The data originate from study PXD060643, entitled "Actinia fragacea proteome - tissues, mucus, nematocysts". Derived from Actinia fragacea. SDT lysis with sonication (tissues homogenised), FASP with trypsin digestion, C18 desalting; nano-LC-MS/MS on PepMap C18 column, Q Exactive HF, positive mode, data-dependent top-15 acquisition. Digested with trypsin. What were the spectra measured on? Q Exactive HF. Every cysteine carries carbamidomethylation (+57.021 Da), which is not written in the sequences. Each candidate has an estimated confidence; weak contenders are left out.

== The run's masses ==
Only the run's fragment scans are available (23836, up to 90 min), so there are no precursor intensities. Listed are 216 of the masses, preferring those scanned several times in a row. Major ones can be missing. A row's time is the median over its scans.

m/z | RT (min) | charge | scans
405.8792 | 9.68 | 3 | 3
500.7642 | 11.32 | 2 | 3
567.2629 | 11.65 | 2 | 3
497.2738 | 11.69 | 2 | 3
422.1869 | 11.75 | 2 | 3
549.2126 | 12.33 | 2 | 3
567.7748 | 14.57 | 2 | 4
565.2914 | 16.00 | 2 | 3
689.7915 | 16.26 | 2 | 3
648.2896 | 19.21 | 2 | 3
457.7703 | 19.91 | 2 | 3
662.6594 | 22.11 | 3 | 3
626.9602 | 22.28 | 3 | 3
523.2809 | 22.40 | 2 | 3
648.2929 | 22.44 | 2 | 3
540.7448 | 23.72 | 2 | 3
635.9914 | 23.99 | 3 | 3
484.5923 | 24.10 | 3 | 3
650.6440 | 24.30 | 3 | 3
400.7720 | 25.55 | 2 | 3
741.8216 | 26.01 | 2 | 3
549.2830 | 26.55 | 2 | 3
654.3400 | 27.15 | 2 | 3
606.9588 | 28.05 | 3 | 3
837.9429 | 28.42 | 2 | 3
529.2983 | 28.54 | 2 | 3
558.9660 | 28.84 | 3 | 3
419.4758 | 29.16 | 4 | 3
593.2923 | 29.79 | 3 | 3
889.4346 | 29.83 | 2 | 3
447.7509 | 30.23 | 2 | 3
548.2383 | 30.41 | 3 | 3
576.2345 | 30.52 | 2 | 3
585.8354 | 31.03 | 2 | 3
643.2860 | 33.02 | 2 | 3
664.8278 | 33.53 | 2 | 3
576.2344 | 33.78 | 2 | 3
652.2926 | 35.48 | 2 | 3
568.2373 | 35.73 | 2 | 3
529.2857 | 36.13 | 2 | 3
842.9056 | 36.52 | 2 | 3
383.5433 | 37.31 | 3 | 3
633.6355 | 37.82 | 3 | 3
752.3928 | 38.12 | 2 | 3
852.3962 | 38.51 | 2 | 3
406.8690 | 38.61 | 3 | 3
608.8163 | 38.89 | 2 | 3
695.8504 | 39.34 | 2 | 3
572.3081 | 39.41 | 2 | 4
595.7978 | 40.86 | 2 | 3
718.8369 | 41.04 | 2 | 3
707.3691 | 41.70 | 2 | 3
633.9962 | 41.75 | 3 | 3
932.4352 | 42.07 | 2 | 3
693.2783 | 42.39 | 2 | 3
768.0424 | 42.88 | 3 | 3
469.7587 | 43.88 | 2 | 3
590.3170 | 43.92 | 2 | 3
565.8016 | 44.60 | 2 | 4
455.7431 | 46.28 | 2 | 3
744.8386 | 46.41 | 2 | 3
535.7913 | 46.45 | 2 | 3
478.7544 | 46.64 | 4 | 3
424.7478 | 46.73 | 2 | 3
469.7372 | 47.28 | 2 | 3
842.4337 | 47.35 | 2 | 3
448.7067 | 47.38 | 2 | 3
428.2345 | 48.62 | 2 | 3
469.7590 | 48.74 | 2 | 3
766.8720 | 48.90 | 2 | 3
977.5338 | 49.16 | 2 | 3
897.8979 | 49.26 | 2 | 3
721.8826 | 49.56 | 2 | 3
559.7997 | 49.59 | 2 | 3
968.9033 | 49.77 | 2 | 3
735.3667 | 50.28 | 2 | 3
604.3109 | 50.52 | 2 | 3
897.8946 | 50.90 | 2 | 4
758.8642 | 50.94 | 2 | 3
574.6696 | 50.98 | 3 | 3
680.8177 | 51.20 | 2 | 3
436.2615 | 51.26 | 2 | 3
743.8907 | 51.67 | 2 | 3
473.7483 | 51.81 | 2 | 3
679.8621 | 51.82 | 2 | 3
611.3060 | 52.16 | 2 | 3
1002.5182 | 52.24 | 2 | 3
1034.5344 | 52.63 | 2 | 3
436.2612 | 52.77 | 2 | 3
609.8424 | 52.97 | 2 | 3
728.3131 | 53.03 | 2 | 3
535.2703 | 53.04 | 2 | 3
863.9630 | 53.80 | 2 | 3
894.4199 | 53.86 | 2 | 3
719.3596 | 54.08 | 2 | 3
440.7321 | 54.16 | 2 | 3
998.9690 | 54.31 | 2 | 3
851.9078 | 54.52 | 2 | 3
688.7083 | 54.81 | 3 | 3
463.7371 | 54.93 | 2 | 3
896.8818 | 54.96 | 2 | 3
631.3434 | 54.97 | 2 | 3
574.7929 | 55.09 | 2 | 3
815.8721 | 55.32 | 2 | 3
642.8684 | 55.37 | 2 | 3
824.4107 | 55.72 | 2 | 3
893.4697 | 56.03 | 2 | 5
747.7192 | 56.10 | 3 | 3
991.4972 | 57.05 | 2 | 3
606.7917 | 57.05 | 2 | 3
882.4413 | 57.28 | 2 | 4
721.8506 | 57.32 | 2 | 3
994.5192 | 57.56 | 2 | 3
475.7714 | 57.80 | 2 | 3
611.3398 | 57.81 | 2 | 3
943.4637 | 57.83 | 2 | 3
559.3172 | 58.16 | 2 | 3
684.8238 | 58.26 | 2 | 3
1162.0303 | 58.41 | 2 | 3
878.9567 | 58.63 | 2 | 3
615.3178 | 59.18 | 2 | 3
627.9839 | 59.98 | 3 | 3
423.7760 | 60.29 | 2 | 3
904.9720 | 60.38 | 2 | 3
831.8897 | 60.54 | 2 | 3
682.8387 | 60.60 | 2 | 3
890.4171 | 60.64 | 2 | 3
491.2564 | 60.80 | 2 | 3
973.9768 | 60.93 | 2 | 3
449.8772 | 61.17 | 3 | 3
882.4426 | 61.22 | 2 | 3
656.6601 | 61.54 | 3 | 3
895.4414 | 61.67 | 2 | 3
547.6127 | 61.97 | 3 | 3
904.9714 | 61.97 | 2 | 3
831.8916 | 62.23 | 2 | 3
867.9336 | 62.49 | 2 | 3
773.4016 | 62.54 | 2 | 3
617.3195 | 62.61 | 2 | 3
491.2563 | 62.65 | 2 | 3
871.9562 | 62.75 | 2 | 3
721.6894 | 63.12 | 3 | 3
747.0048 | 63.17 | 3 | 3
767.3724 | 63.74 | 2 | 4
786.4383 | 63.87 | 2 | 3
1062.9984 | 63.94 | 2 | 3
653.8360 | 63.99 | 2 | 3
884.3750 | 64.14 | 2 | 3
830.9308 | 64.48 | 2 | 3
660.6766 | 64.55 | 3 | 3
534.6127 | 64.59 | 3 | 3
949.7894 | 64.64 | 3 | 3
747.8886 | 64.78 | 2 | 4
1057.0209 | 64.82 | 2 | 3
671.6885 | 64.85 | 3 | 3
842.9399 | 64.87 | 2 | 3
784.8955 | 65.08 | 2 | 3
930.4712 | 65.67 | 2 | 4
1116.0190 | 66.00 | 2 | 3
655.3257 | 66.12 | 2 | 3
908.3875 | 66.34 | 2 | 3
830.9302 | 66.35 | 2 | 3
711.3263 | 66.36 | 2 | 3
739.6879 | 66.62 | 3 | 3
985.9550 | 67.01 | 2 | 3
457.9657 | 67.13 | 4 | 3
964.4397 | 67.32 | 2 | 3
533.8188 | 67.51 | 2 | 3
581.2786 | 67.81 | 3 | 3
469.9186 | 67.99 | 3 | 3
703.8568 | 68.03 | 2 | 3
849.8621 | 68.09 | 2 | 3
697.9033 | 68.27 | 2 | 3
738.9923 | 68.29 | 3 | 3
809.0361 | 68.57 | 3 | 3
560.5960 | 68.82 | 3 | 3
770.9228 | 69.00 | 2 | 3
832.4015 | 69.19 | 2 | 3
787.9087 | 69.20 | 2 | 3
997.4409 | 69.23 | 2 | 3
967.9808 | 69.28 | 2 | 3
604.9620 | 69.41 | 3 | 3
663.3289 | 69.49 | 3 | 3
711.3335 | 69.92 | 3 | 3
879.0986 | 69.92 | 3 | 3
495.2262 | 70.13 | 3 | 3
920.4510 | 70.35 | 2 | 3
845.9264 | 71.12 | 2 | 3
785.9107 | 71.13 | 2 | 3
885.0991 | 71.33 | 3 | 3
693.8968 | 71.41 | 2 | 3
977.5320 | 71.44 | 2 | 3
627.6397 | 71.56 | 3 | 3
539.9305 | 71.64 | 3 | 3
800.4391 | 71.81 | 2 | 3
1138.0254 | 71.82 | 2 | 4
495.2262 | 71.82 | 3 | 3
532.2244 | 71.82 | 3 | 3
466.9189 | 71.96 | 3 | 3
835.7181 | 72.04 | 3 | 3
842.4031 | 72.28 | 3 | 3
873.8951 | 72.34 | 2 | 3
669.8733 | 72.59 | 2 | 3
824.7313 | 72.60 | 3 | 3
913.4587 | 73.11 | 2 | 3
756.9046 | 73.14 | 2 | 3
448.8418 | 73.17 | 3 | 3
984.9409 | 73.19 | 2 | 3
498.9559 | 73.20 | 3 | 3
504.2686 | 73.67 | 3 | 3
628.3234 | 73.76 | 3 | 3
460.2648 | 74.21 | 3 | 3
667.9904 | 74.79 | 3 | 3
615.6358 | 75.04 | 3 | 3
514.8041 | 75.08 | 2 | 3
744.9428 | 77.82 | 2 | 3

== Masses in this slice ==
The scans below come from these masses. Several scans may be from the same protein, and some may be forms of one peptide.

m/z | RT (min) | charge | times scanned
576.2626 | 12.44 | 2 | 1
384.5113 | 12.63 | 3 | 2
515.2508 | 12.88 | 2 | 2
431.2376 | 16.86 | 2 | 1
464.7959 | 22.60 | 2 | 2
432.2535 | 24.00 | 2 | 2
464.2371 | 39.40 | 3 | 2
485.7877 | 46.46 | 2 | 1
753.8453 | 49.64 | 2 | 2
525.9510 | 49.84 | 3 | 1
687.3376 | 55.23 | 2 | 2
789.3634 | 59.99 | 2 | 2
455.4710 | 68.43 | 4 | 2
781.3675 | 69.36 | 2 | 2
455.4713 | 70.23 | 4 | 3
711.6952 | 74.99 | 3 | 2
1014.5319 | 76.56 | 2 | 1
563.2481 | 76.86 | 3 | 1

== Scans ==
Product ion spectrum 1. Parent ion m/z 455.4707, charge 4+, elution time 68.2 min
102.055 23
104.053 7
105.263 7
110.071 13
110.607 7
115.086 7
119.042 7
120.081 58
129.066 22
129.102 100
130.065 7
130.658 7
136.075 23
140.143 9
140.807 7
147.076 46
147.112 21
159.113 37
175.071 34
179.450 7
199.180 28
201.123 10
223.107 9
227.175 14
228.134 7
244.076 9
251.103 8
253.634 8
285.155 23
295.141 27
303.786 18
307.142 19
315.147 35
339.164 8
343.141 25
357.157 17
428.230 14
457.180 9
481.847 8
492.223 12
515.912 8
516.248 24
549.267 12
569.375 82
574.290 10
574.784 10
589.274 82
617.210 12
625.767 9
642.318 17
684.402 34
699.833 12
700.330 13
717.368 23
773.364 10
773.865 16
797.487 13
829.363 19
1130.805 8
Likeliest peptide: SSVFDHGCIVKPGQCK, 99%
Source protein: Uncharacterized protein LOC116290938 (LOC116290938, A0A6P8HMQ5, Actinia tenebrosa)
Peak labels: Imm-H at 110.071; Imm-F at 120.081; y1-H2O at 129.102; a2 at 147.076; y1 at 147.112; b2 at 175.071; y5(2+) at 295.141; y2 at 307.142; internal-FDHG at 457.180; y4 at 492.223; y13(3+) at 515.912; y5 at 589.274; y11(2+) at 642.318; y12(2+) at 699.833; y12(2+) iso1 at 700.330; y6 at 717.368; y13(2+) at 773.364; y13(2+) iso1 at 773.865

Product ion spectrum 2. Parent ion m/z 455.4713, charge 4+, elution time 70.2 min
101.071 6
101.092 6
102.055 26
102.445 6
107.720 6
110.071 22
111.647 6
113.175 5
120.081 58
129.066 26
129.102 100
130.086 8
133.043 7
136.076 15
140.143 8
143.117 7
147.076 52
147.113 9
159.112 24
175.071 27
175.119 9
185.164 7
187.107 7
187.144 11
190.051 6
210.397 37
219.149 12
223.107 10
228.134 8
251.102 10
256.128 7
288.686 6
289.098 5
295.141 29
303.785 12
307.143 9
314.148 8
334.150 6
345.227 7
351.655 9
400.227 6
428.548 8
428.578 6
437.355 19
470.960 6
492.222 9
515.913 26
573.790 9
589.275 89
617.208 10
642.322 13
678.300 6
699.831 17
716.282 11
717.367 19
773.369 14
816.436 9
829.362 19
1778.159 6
The same precursor as scan 1, but 2 min later. The peaks in common include scan 1's y4, y5, y5(2+), y6, y11(2+), y12(2+), y13(2+) and y13(3+).
Likeliest peptide: SSVFDHGCIVKPGQCK, 99%
Source protein: Uncharacterized protein LOC116290938 (LOC116290938, A0A6P8HMQ5, Actinia tenebrosa)
Peak labels: Imm-Q at 101.071; Imm-H at 110.071; Imm-F at 120.081; y1-H2O at 129.102; y1-NH3 at 130.086; Imm-C(cam) at 133.043; a2 at 147.076; y1 at 147.113; internal-SV-CO at 159.112; b2 at 175.071; internal-SV at 187.107; b3-H2O at 256.128; internal-QC at 289.098; y5(2+) at 295.141; y2 at 307.143; y11(3+) at 428.548; y4 at 492.222; y13(3+) at 515.913; y10(2+) at 573.790; y5 at 589.275; y11(2+) at 642.322; y12(2+) at 699.831; y6 at 717.367; y13(2+) at 773.369; y7 at 816.436

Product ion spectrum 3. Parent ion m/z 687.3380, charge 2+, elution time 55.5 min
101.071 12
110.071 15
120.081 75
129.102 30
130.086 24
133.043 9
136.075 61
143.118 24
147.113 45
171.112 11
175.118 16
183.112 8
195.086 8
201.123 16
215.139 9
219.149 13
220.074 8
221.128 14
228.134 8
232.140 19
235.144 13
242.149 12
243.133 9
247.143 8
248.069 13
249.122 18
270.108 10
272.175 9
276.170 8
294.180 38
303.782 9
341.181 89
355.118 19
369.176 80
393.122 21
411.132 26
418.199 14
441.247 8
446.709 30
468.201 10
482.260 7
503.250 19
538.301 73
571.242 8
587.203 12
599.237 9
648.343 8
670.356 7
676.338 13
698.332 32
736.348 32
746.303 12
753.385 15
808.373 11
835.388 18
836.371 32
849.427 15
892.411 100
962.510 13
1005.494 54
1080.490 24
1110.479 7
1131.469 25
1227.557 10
Likeliest peptide: (pyro)-QSAVIGHCPFFK, 99%
Source protein: Uncharacterized protein LOC116290938 (LOC116290938, A0A6P8HMQ5, Actinia tenebrosa)
Peak labels: Imm-Q at 101.071; Imm-H at 110.071; Imm-F at 120.081; y1-H2O at 129.102; y1-NH3 at 130.086; Imm-C(cam) at 133.043; internal-AV-CO at 143.118; y1 at 147.113; internal-AV at 171.112; internal-GH at 195.086; b3 at 270.108; y2-H2O at 276.170; y2 at 294.180; a4 at 341.181; internal-GHC at 355.118; b4 at 369.176; y6(2+) at 418.199; y3 at 441.247; y7(2+) at 446.709; internal-IGHC at 468.201; b5 at 482.260; y8(2+) at 503.250; y4 at 538.301; a7 at 648.343; b7 at 676.338; y5 at 698.332; a8 at 808.373; y6 at 835.388; b8 at 836.371; y7 at 892.411; y8 at 1005.494; b10 at 1080.490; b11 at 1227.557

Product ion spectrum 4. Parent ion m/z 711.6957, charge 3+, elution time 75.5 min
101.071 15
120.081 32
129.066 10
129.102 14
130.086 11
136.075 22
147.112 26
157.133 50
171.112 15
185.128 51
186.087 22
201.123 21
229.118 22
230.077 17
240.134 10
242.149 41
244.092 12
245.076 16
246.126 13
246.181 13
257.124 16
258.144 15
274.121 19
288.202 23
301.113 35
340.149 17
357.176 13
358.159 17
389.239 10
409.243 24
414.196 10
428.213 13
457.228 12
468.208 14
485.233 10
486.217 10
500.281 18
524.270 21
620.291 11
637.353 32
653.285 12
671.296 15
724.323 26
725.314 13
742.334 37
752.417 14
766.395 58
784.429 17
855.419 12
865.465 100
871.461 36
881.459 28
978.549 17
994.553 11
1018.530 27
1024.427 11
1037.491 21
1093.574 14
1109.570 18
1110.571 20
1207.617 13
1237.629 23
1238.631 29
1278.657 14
Likeliest peptide: EDLQGQAIANDIVELDYVK, 99%
Source protein: a variant or close relative of Uncharacterized protein LOC116290938 (LOC116290938, A0A6P8HMQ5, Actinia tenebrosa)
Peak labels: Imm-Q at 101.071; y1-H2O at 129.102; y1-NH3 at 130.086; Imm-Y at 136.075; y1 at 147.112; internal-QG at 186.087; internal-DL-CO at 201.123; internal-DL at 229.118; internal-ND at 230.077; b2 at 245.076; y2 at 246.181; internal-GQA at 257.124; internal-AND at 301.113; b3-H2O at 340.149; internal-DLQ at 357.176; b3 at 358.159; y3 at 409.243; internal-DLQG at 414.196; internal-DIVE at 457.228; b4-H2O at 468.208; b4 at 486.217; y4 at 524.270; y5 at 637.353; b6-H2O at 653.285; b6 at 671.296; b7-H2O at 724.323; b7-NH3 at 725.314; b7 at 742.334; y6 at 766.395; b8 at 855.419; y7 at 865.465; y8 at 978.549; y9 at 1093.574; y10 at 1207.617; y11 at 1278.657
Likely also present: LAGADIESYLLEK (2+), giving b2 at 185.128; b3 at 242.149; y3 at 389.239; b5 at 428.213; y6 at 752.417; y7 at 881.459; y9 at 1109.570; y11 at 1237.629

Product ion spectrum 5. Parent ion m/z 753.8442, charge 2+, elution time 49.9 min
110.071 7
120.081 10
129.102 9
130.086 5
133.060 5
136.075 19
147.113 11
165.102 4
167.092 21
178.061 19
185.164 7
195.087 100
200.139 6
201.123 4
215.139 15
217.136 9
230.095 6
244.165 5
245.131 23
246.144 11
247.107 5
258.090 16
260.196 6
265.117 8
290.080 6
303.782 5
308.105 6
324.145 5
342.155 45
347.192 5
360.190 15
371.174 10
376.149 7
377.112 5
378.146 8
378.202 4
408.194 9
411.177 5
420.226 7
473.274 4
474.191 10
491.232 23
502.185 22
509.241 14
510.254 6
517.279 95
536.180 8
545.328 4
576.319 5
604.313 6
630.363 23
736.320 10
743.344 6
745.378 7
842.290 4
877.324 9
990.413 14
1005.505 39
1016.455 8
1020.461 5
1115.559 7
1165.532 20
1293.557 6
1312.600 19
Likeliest peptide: GHFCPYDIPCLK, 99%
Source protein: Uncharacterized protein LOC116290938 (LOC116290938, A0A6P8HMQ5, Actinia tenebrosa)
Peak labels: Imm-H at 110.071; Imm-F at 120.081; y1-H2O at 129.102; y1-NH3 at 130.086; Imm-Y at 136.075; y1 at 147.113; a2 at 167.092; b2 at 195.087; internal-CP-CO at 230.095; internal-CP at 258.090; y2 at 260.196; internal-FC at 308.105; b3-H2O at 324.145; b3 at 342.155; internal-IPC at 371.174; internal-PYD at 376.149; y3 at 420.226; a4 at 474.191; b4 at 502.185; y4 at 517.279; internal-CPYD at 536.180; y5 at 630.363; b7 at 877.324; b8 at 990.413; y8 at 1005.505; y9 at 1165.532; y10 at 1312.600

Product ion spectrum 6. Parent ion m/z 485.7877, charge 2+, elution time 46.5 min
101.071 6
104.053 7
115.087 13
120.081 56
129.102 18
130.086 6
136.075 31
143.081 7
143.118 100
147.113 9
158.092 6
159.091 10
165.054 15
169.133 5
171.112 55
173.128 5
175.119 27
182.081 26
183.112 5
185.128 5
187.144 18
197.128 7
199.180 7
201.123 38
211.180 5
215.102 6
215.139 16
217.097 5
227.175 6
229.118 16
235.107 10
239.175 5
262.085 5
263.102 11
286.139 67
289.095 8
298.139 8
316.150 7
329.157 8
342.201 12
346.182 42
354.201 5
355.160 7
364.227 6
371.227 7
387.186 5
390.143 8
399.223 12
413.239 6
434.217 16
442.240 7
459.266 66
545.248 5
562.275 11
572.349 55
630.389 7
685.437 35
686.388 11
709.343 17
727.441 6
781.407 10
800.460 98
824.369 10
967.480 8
Likeliest peptide: DLGIIIGGGR, 99%
Source protein: Disks large homolog 5-like (LOC116298492, A0A6P8I660, Actinia tenebrosa)
Peak labels: y1-NH3 at 158.092; y1 at 175.119; a2 at 201.123; b2 at 229.118; b3 at 286.139; y4-NH3 at 329.157; y4 at 346.182; a4 at 371.227; b4 at 399.223; y5-NH3 at 442.240; y5 at 459.266; y6 at 572.349; y7 at 685.437

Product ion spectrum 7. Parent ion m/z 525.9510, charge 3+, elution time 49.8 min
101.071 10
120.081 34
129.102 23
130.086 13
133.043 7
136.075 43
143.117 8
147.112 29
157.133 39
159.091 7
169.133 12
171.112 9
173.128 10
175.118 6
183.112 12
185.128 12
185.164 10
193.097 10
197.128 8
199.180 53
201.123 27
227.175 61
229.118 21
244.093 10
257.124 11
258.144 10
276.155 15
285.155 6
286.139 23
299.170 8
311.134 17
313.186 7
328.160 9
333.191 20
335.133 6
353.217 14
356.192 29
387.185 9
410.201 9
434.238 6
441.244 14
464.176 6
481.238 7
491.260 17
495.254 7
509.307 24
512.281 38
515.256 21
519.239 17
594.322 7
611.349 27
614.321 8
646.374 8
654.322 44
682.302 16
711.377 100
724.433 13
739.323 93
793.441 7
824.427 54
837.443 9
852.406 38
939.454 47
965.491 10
Likeliest peptide: AIQQAVLLGYNEEK, 99%
Source protein: Uncharacterized protein LOC116290938 (LOC116290938, A0A6P8HMQ5, Actinia tenebrosa)
Peak labels: Imm-Q at 101.071; y1-H2O at 129.102; y1-NH3 at 130.086; Imm-Y at 136.075; y1 at 147.112; a2 at 157.133; b2 at 185.128; y2-H2O at 258.144; y2 at 276.155; internal-QAV at 299.170; b3 at 313.186; internal-QQA at 328.160; internal-GYN at 335.133; y3-H2O at 387.185; b4 at 441.244; internal-GYNE at 464.176; b5-NH3 at 495.254; b5 at 512.281; y4 at 519.239; b6-NH3 at 594.322; b6 at 611.349; y5 at 682.302; b7 at 724.433; y6 at 739.323; y7 at 852.406; y8 at 965.491

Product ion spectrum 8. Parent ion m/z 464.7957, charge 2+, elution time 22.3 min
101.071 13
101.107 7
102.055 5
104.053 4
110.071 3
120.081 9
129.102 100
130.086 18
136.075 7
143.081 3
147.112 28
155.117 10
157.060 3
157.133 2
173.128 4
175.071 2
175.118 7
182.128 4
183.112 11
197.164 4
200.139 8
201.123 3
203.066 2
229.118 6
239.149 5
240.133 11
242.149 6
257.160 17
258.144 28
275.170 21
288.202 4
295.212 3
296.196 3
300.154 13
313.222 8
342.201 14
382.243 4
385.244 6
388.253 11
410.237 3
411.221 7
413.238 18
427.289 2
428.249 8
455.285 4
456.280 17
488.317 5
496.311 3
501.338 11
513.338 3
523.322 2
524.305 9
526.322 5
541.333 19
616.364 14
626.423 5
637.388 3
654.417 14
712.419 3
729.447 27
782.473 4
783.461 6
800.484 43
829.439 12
Likeliest peptide: KAIDLIQK, 99%
Source protein: Uncharacterized protein LOC116290938 (LOC116290938, A0A6P8HMQ5, Actinia tenebrosa)
Peak labels: Imm-Q at 101.071; a1 at 101.107; y1-H2O at 129.102; y1-NH3 at 130.086; y1 at 147.112; b2-H2O at 182.128; b2-NH3 at 183.112; b2 at 200.139; internal-ID-CO at 201.123; internal-ID at 229.118; internal-IQ at 242.149; y2-H2O at 257.160; y2-NH3 at 258.144; y2 at 275.170; b3-H2O at 295.212; b3-NH3 at 296.196; internal-AID at 300.154; b3 at 313.222; internal-IDL at 342.201; y3 at 388.253; b4-H2O at 410.237; b4-NH3 at 411.221; internal-AIDL at 413.238; b4 at 428.249; internal-IDLI at 455.285; parent-NH3(2+) at 456.280; y4 at 501.338; a5 at 513.338; b5-H2O at 523.322; b5-NH3 at 524.305; b5 at 541.333; y5 at 616.364; a6 at 626.423; b6-NH3 at 637.388; b6 at 654.417; y6-NH3 at 712.419; y6 at 729.447; b7 at 782.473; y7-NH3 at 783.461; y7 at 800.484

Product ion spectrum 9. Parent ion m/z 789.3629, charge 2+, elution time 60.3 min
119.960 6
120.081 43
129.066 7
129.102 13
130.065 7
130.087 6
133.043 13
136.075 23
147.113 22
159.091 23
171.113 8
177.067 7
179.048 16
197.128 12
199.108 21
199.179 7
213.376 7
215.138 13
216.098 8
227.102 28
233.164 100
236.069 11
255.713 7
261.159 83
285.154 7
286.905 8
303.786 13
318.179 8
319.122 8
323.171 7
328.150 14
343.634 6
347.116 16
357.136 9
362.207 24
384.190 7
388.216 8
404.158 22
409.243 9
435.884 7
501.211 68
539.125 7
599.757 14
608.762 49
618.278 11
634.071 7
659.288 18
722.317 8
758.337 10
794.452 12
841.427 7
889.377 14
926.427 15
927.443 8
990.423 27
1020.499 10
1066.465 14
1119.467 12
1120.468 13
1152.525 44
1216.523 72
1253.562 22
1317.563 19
Likeliest peptide: FITPETMSM(ox)DYVK, 95%
Source protein: Uncharacterized protein LOC116290938 (LOC116290938, A0A6P8HMQ5, Actinia tenebrosa)
Peak labels: Imm-F at 120.081; y1-H2O at 129.102; y1-NH3 at 130.087; Imm-Y at 136.075; y1 at 147.113; internal-TP-CO at 171.113; internal-IT-H2O at 197.128; internal-TP at 199.108; internal-IT at 215.138; internal-PE at 227.102; a2 at 233.164; b2 at 261.159; internal-TPE at 328.150; b3 at 362.207; y3 at 409.243; y10-H2O(2+) at 599.757; y10(2+) at 608.762; y11(2+) at 659.288; y6 at 758.337; y7 at 889.377; y8-CH4SO at 926.427; y8 at 990.423; y9 at 1119.467; y9 iso1 at 1120.468; y10-CH4SO at 1152.525; y10 at 1216.523; y11-CH4SO at 1253.562; y11 at 1317.563

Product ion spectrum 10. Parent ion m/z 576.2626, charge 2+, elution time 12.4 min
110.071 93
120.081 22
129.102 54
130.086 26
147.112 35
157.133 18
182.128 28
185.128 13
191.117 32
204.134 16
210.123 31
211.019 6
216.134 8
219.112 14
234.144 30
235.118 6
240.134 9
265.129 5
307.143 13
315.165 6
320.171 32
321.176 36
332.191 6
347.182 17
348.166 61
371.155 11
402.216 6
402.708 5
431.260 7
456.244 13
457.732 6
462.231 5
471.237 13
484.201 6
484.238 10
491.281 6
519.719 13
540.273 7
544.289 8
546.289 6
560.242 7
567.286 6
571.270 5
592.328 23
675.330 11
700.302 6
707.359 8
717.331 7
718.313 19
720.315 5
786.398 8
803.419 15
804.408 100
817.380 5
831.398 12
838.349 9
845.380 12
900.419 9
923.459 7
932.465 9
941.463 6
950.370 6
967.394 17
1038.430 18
Likeliest peptide: LAEMRDECK, 99%
Source protein: Uncharacterized protein LOC116290938 (LOC116290938, A0A6P8HMQ5, Actinia tenebrosa)
Peak labels: y1-H2O at 129.102; y1-NH3 at 130.086; y1 at 147.112; a2 at 157.133; b2 at 185.128; y2 at 307.143; y7(2+) at 484.201; y8(2+) at 519.719; a7 at 817.380; y6 at 838.349; b7 at 845.380; y7-NH3 at 950.370; y7 at 967.394; y8 at 1038.430

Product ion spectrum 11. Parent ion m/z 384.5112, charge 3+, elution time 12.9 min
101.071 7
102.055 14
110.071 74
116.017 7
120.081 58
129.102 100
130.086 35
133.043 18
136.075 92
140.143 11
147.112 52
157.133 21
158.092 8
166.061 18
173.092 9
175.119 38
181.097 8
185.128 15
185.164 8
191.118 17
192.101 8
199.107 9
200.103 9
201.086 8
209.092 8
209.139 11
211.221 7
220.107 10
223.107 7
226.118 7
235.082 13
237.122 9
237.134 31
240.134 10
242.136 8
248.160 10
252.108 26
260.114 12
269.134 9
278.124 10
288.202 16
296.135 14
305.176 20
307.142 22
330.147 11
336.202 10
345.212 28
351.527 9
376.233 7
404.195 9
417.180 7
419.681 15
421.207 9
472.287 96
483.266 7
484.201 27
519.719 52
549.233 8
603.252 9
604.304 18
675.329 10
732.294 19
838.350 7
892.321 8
The same neutral mass as scan 10, at another charge and at about the same time. The peaks in common include scan 10's b2, y1, y2, y6, y7(2+) and y8(2+).
Likeliest peptide: LAEMRDECK, 99%
Source protein: Uncharacterized protein LOC116290938 (LOC116290938, A0A6P8HMQ5, Actinia tenebrosa)
Peak labels: Imm-E at 102.055; y1-H2O at 129.102; y1-NH3 at 130.086; Imm-C(cam) at 133.043; y1 at 147.112; a2 at 157.133; b2 at 185.128; y2 at 307.142; y6(2+) at 419.681; y7(2+) at 484.201; y8(2+) at 519.719; y6 at 838.350

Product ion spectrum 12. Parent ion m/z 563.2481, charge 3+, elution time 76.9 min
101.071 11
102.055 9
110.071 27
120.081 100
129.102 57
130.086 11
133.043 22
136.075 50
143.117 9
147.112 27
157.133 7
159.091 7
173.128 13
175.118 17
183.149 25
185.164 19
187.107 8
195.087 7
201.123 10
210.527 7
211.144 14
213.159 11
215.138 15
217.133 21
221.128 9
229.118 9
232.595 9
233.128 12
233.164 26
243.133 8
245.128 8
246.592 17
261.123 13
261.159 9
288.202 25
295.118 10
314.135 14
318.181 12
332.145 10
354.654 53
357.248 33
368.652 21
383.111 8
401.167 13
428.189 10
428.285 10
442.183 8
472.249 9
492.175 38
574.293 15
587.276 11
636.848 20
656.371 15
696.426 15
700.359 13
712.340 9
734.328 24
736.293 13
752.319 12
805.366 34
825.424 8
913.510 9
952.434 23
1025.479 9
Likeliest peptide: HGHCPFFACGCPLK, 99%
Source protein: Uncharacterized protein LOC116290938 (LOC116290938, A0A6P8HMQ5, Actinia tenebrosa)
Peak labels: Imm-H at 110.071; Imm-F at 120.081; y1-H2O at 129.102; y1-NH3 at 130.086; Imm-C(cam) at 133.043; y1 at 147.112; b2 at 195.087; b4(2+) at 246.592; b5(2+) at 295.118; b3-H2O at 314.135; b3 at 332.145; y3 at 357.248; b6(2+) at 368.652; b7(2+) at 442.183; b4 at 492.175; y6 at 734.328; b6 at 736.293; y7 at 805.366; y8 at 952.434

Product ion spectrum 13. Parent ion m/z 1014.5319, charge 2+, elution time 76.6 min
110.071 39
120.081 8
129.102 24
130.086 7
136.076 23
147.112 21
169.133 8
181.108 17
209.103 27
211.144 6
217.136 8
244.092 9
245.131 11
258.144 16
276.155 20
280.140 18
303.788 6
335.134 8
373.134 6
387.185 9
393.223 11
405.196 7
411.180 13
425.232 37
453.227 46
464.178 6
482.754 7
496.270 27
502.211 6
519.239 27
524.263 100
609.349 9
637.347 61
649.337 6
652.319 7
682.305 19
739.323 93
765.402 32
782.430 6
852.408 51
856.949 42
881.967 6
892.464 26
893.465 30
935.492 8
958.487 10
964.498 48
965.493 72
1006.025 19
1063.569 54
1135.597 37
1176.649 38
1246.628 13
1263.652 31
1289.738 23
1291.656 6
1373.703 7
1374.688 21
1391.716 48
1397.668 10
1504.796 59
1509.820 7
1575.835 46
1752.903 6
Compared with scan 7, this peptide measures about 452.22 Da heavier. Recurring here: scan 7's y1, y2, y4, y5, y6, y7 and y8. Moved by the same mass: scan 7's b2 to 637.347 (b6 here), b3 to 765.402 (b7 here), b4 to 893.465 (b8 here), b5 to 964.498 (b9 here), b6 to 1063.569 (b10 here).
Likeliest peptide: IMAHAIQQAVLLGYNEEK, 99%
Source protein: Uncharacterized protein LOC116290938 (LOC116290938, A0A6P8HMQ5, Actinia tenebrosa)
Peak labels: Imm-H at 110.071; y1-H2O at 129.102; y1-NH3 at 130.086; Imm-Y at 136.076; y1 at 147.112; internal-AH-CO at 181.108; internal-AH at 209.103; a2 at 217.136; internal-NE at 244.092; b2 at 245.131; y2-H2O at 258.144; y2 at 276.155; internal-AHA at 280.140; internal-GYN at 335.134; internal-NEE at 373.134; y3-H2O at 387.185; internal-AHAI at 393.223; y3 at 405.196; internal-MAHA at 411.180; a4 at 425.232; b4 at 453.227; internal-GYNE at 464.178; b9(2+) at 482.754; a5 at 496.270; y4-NH3 at 502.211; y4 at 519.239; b5 at 524.263; a6 at 609.349; b6 at 637.347; y5 at 682.305; y6 at 739.323; b7 at 765.402; y7 at 852.408; y15(2+) at 856.949; y16(2+) at 892.464; b8 at 893.465; b9 at 964.498; y8 at 965.493; parent-NH3(2+) at 1006.025; b10 at 1063.569; y10 at 1135.597; b11 at 1176.649; y11-NH3 at 1246.628; y11 at 1263.652; b12 at 1289.738; y12-H2O at 1373.703; y12-NH3 at 1374.688; y12 at 1391.716; y13 at 1504.796; b14 at 1509.820; y14 at 1575.835; b16 at 1752.903

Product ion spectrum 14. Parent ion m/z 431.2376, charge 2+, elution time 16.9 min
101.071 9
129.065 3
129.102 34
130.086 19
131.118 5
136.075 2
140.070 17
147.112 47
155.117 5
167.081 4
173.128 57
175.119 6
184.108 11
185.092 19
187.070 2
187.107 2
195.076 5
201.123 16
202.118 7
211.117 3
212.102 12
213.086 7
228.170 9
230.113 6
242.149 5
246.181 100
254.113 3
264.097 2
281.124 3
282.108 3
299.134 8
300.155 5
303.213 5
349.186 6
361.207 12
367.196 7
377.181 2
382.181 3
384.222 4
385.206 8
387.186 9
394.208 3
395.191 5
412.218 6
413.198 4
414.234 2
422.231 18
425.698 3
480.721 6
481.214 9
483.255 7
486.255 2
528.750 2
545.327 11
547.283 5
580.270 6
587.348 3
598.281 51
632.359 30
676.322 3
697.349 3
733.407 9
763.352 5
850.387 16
Likeliest peptide: QTSIADVK, 99%
Source protein: Uncharacterized protein LOC116290938 (LOC116290938, A0A6P8HMQ5, Actinia tenebrosa)
Peak labels: a1 at 101.071; y1-H2O at 129.102; y1-NH3 at 130.086; y1 at 147.112; internal-SI-CO at 173.128; internal-AD at 187.070; internal-SI at 201.123; a2 at 202.118; b2-H2O at 212.102; b2-NH3 at 213.086; y2-H2O at 228.170; b2 at 230.113; y2 at 246.181; b3-H2O at 299.134; internal-IAD at 300.155; y3 at 361.207; internal-SIAD at 387.186; b4-H2O at 412.218; b4-NH3 at 413.198; y4-H2O at 414.234; parent-H2O(2+) at 422.231; b5-H2O at 483.255; y5 at 545.327; b6-H2O at 598.281; y6 at 632.359; b7-H2O at 697.349; y7 at 733.407

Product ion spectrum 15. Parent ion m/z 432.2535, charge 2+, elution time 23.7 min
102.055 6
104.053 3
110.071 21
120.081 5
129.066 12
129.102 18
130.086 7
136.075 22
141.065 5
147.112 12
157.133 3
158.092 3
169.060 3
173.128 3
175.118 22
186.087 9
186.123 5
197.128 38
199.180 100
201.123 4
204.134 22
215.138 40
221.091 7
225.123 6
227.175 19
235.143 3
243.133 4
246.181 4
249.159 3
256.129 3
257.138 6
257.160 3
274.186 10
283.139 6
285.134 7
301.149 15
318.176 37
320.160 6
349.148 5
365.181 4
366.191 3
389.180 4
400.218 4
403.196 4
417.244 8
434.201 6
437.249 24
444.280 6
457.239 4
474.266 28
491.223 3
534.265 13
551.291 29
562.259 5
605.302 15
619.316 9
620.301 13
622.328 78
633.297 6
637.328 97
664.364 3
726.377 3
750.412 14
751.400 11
Likeliest peptide: IIYGVNGK, 99%
Source protein: Uncharacterized protein LOC116290938 (LOC116290938, A0A6P8HMQ5, Actinia tenebrosa)
Peak labels: y1-H2O at 129.102; y1-NH3 at 130.086; Imm-Y at 136.075; y1 at 147.112; y2-H2O at 186.123; a2 at 199.180; y2 at 204.134; internal-YG at 221.091; b2 at 227.175; y3-NH3 at 301.149; y3 at 318.176; internal-YGV at 320.160; y4-NH3 at 400.218; y4 at 417.244; internal-YGVN at 434.201; y5-NH3 at 457.239; y5 at 474.266; y6-NH3 at 620.301; y6 at 637.328; y7 at 750.412

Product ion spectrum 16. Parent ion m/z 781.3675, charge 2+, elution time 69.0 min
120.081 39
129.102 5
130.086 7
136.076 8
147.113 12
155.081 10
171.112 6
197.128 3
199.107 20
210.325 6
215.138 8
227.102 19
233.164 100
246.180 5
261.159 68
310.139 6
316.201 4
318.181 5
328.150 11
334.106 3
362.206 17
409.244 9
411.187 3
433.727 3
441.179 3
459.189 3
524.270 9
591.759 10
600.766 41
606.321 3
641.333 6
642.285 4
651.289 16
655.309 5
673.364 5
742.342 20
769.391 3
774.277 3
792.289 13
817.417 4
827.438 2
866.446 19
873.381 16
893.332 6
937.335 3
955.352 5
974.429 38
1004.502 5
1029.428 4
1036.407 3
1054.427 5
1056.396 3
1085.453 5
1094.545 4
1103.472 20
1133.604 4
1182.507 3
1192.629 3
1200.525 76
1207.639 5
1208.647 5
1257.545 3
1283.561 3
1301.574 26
Compared with scan 9, this peptide measures about 15.99 Da lighter. The peaks in common include scan 9's b2, b3, y1 and y3. Moved by the same mass: scan 9's y6 to 742.342, y7 to 873.381, y8 to 974.429, y9 to 1103.472, y10 to 1200.525.
Likeliest peptide: FITPETMSMDYVK, 99%
Source protein: Uncharacterized protein LOC116290938 (LOC116290938, A0A6P8HMQ5, Actinia tenebrosa)
Peak labels: Imm-F at 120.081; y1-H2O at 129.102; y1-NH3 at 130.086; Imm-Y at 136.076; y1 at 147.113; internal-TP-CO at 171.112; internal-IT-H2O at 197.128; internal-TP at 199.107; internal-IT at 215.138; internal-PE at 227.102; a2 at 233.164; y2 at 246.180; b2 at 261.159; internal-TPE-H2O at 310.139; internal-TPE at 328.150; internal-SMD at 334.106; b3 at 362.206; y3 at 409.244; internal-PETM at 459.189; y4 at 524.270; y10-H2O(2+) at 591.759; y10(2+) at 600.766; y11-H2O(2+) at 642.285; y11(2+) at 651.289; y5 at 655.309; y6 at 742.342; y7 at 873.381; y8 at 974.429; y9-H2O at 1085.453; y9 at 1103.472; y10-H2O at 1182.507; y10 at 1200.525; y11-H2O at 1283.561; y11 at 1301.574

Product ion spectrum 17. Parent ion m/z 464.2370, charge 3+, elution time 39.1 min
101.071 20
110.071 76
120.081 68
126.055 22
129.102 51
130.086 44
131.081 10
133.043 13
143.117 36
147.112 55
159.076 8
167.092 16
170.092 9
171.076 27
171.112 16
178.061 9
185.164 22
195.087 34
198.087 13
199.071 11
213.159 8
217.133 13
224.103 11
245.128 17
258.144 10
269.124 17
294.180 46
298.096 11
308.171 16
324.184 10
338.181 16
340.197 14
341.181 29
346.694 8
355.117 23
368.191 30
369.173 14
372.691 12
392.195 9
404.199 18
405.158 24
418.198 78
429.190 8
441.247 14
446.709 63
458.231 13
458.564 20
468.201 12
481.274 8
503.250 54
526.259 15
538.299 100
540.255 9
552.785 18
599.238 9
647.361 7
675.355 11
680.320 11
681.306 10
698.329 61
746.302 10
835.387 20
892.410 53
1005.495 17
Compared with scan 3, this peptide measures about 17.03 Da heavier. Recurring here: scan 3's y4, y5, y6, y6(2+), y7, y7(2+), y8 and y8(2+).
Likeliest peptide: QSAVIGHCPFFK, 99%
Source protein: Uncharacterized protein LOC116290938 (LOC116290938, A0A6P8HMQ5, Actinia tenebrosa)
Peak labels: a1 at 101.071; Imm-H at 110.071; Imm-F at 120.081; y1-H2O at 129.102; y1-NH3 at 130.086; internal-SA-CO at 131.081; Imm-C(cam) at 133.043; internal-AV-CO at 143.117; y1 at 147.112; internal-SA at 159.076; internal-GH-CO at 167.092; internal-AV at 171.112; internal-VI-CO at 185.164; internal-GH at 195.087; b2-H2O at 198.087; b2-NH3 at 199.071; internal-VI at 213.159; internal-PF-CO at 217.133; internal-PF at 245.128; internal-SAV at 258.144; b3-H2O at 269.124; y2 at 294.180; internal-HC at 298.096; internal-IGH at 308.171; b7-H2O(2+) at 338.181; internal-GHC at 355.117; b4-H2O at 368.191; b4-NH3 at 369.173; internal-PFF at 392.195; internal-CPF at 405.158; y6(2+) at 418.198; y3 at 441.247; y7(2+) at 446.709; parent-H2O(3+) at 458.231; parent-H2O(3+) iso1 at 458.564; internal-IGHC at 468.201; b5-H2O at 481.274; y8(2+) at 503.250; y4 at 538.299; b10-H2O(2+) at 540.255; y9(2+) at 552.785; b7-H2O at 675.355; y5-NH3 at 681.306; y5 at 698.329; y6 at 835.387; y7 at 892.410; y8 at 1005.495

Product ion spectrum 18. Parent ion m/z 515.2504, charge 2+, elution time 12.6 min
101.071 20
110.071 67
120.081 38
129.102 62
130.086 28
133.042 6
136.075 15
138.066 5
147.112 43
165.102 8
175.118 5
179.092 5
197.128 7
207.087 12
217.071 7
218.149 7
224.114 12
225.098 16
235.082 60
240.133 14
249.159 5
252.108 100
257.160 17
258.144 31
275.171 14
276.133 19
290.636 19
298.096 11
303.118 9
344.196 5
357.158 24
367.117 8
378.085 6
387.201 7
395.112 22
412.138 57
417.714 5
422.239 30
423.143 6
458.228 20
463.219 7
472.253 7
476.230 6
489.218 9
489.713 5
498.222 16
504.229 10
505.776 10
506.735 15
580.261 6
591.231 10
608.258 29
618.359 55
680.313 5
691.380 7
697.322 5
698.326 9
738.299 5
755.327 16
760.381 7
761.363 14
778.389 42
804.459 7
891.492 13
Likeliest peptide: NHCPVFQK, 99%
Source protein: Uncharacterized protein LOC116290938 (LOC116290938, A0A6P8HMQ5, Actinia tenebrosa)
Peak labels: Imm-Q at 101.071; Imm-H at 110.071; Imm-F at 120.081; y1-H2O at 129.102; y1-NH3 at 130.086; Imm-C(cam) at 133.042; y1 at 147.112; internal-PV at 197.128; a2 at 224.114; b2-NH3 at 235.082; b2 at 252.108; y2-H2O at 257.160; y2-NH3 at 258.144; y2 at 275.171; internal-FQ at 276.133; internal-HC at 298.096; internal-PVF at 344.196; internal-CPV at 357.158; b3-NH3 at 395.112; b3 at 412.138; y3 at 422.239; y7(2+) at 458.228; internal-PVFQ at 472.253; internal-CPVF at 504.229; parent-NH3(2+) at 506.735; a5 at 580.261; b5-NH3 at 591.231; b5 at 608.258; y5 at 618.359; b6-NH3 at 738.299; b6 at 755.327; y6-NH3 at 761.363; y6 at 778.389

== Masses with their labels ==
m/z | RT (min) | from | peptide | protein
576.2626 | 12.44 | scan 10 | LAEMRDECK | Uncharacterized protein LOC116290938 (A0A6P8HMQ5)
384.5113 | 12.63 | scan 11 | LAEMRDECK | Uncharacterized protein LOC116290938 (A0A6P8HMQ5)
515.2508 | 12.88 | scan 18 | NHCPVFQK | Uncharacterized protein LOC116290938 (A0A6P8HMQ5)
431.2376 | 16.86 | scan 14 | QTSIADVK | Uncharacterized protein LOC116290938 (A0A6P8HMQ5)
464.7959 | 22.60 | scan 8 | KAIDLIQK | Uncharacterized protein LOC116290938 (A0A6P8HMQ5)
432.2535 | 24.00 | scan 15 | IIYGVNGK | Uncharacterized protein LOC116290938 (A0A6P8HMQ5)
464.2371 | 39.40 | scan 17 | QSAVIGHCPFFK | Uncharacterized protein LOC116290938 (A0A6P8HMQ5)
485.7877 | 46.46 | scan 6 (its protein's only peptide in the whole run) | DLGIIIGGGR | Disks large homolog 5-like (A0A6P8I660) (rests on one peptide)
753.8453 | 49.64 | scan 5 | GHFCPYDIPCLK | Uncharacterized protein LOC116290938 (A0A6P8HMQ5)
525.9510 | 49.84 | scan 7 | AIQQAVLLGYNEEK | Uncharacterized protein LOC116290938 (A0A6P8HMQ5)
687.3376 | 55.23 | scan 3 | (pyro)-QSAVIGHCPFFK | Uncharacterized protein LOC116290938 (A0A6P8HMQ5)
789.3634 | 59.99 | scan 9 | FITPETMSM(ox)DYVK | Uncharacterized protein LOC116290938 (A0A6P8HMQ5)
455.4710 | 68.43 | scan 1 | SSVFDHGCIVKPGQCK | Uncharacterized protein LOC116290938 (A0A6P8HMQ5)
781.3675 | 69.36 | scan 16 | FITPETMSMDYVK | Uncharacterized protein LOC116290938 (A0A6P8HMQ5)
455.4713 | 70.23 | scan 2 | SSVFDHGCIVKPGQCK | Uncharacterized protein LOC116290938 (A0A6P8HMQ5)
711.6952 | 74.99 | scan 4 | EDLQGQAIANDIVELDYVK | a variant or close relative of Uncharacterized protein LOC116290938 (A0A6P8HMQ5)
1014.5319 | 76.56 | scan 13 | IMAHAIQQAVLLGYNEEK | Uncharacterized protein LOC116290938 (A0A6P8HMQ5)
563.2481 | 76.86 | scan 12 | HGHCPFFACGCPLK | Uncharacterized protein LOC116290938 (A0A6P8HMQ5)

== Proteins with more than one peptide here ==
- Scans 1, 2, 3, 4, 5, 7, 8, 9, 10, 11, 12, 13, 14, 15, 16, 17 and 18: 13 peptides of Uncharacterized protein LOC116290938 (LOC116290938, A0A6P8HMQ5, Actinia tenebrosa) or of its close relatives.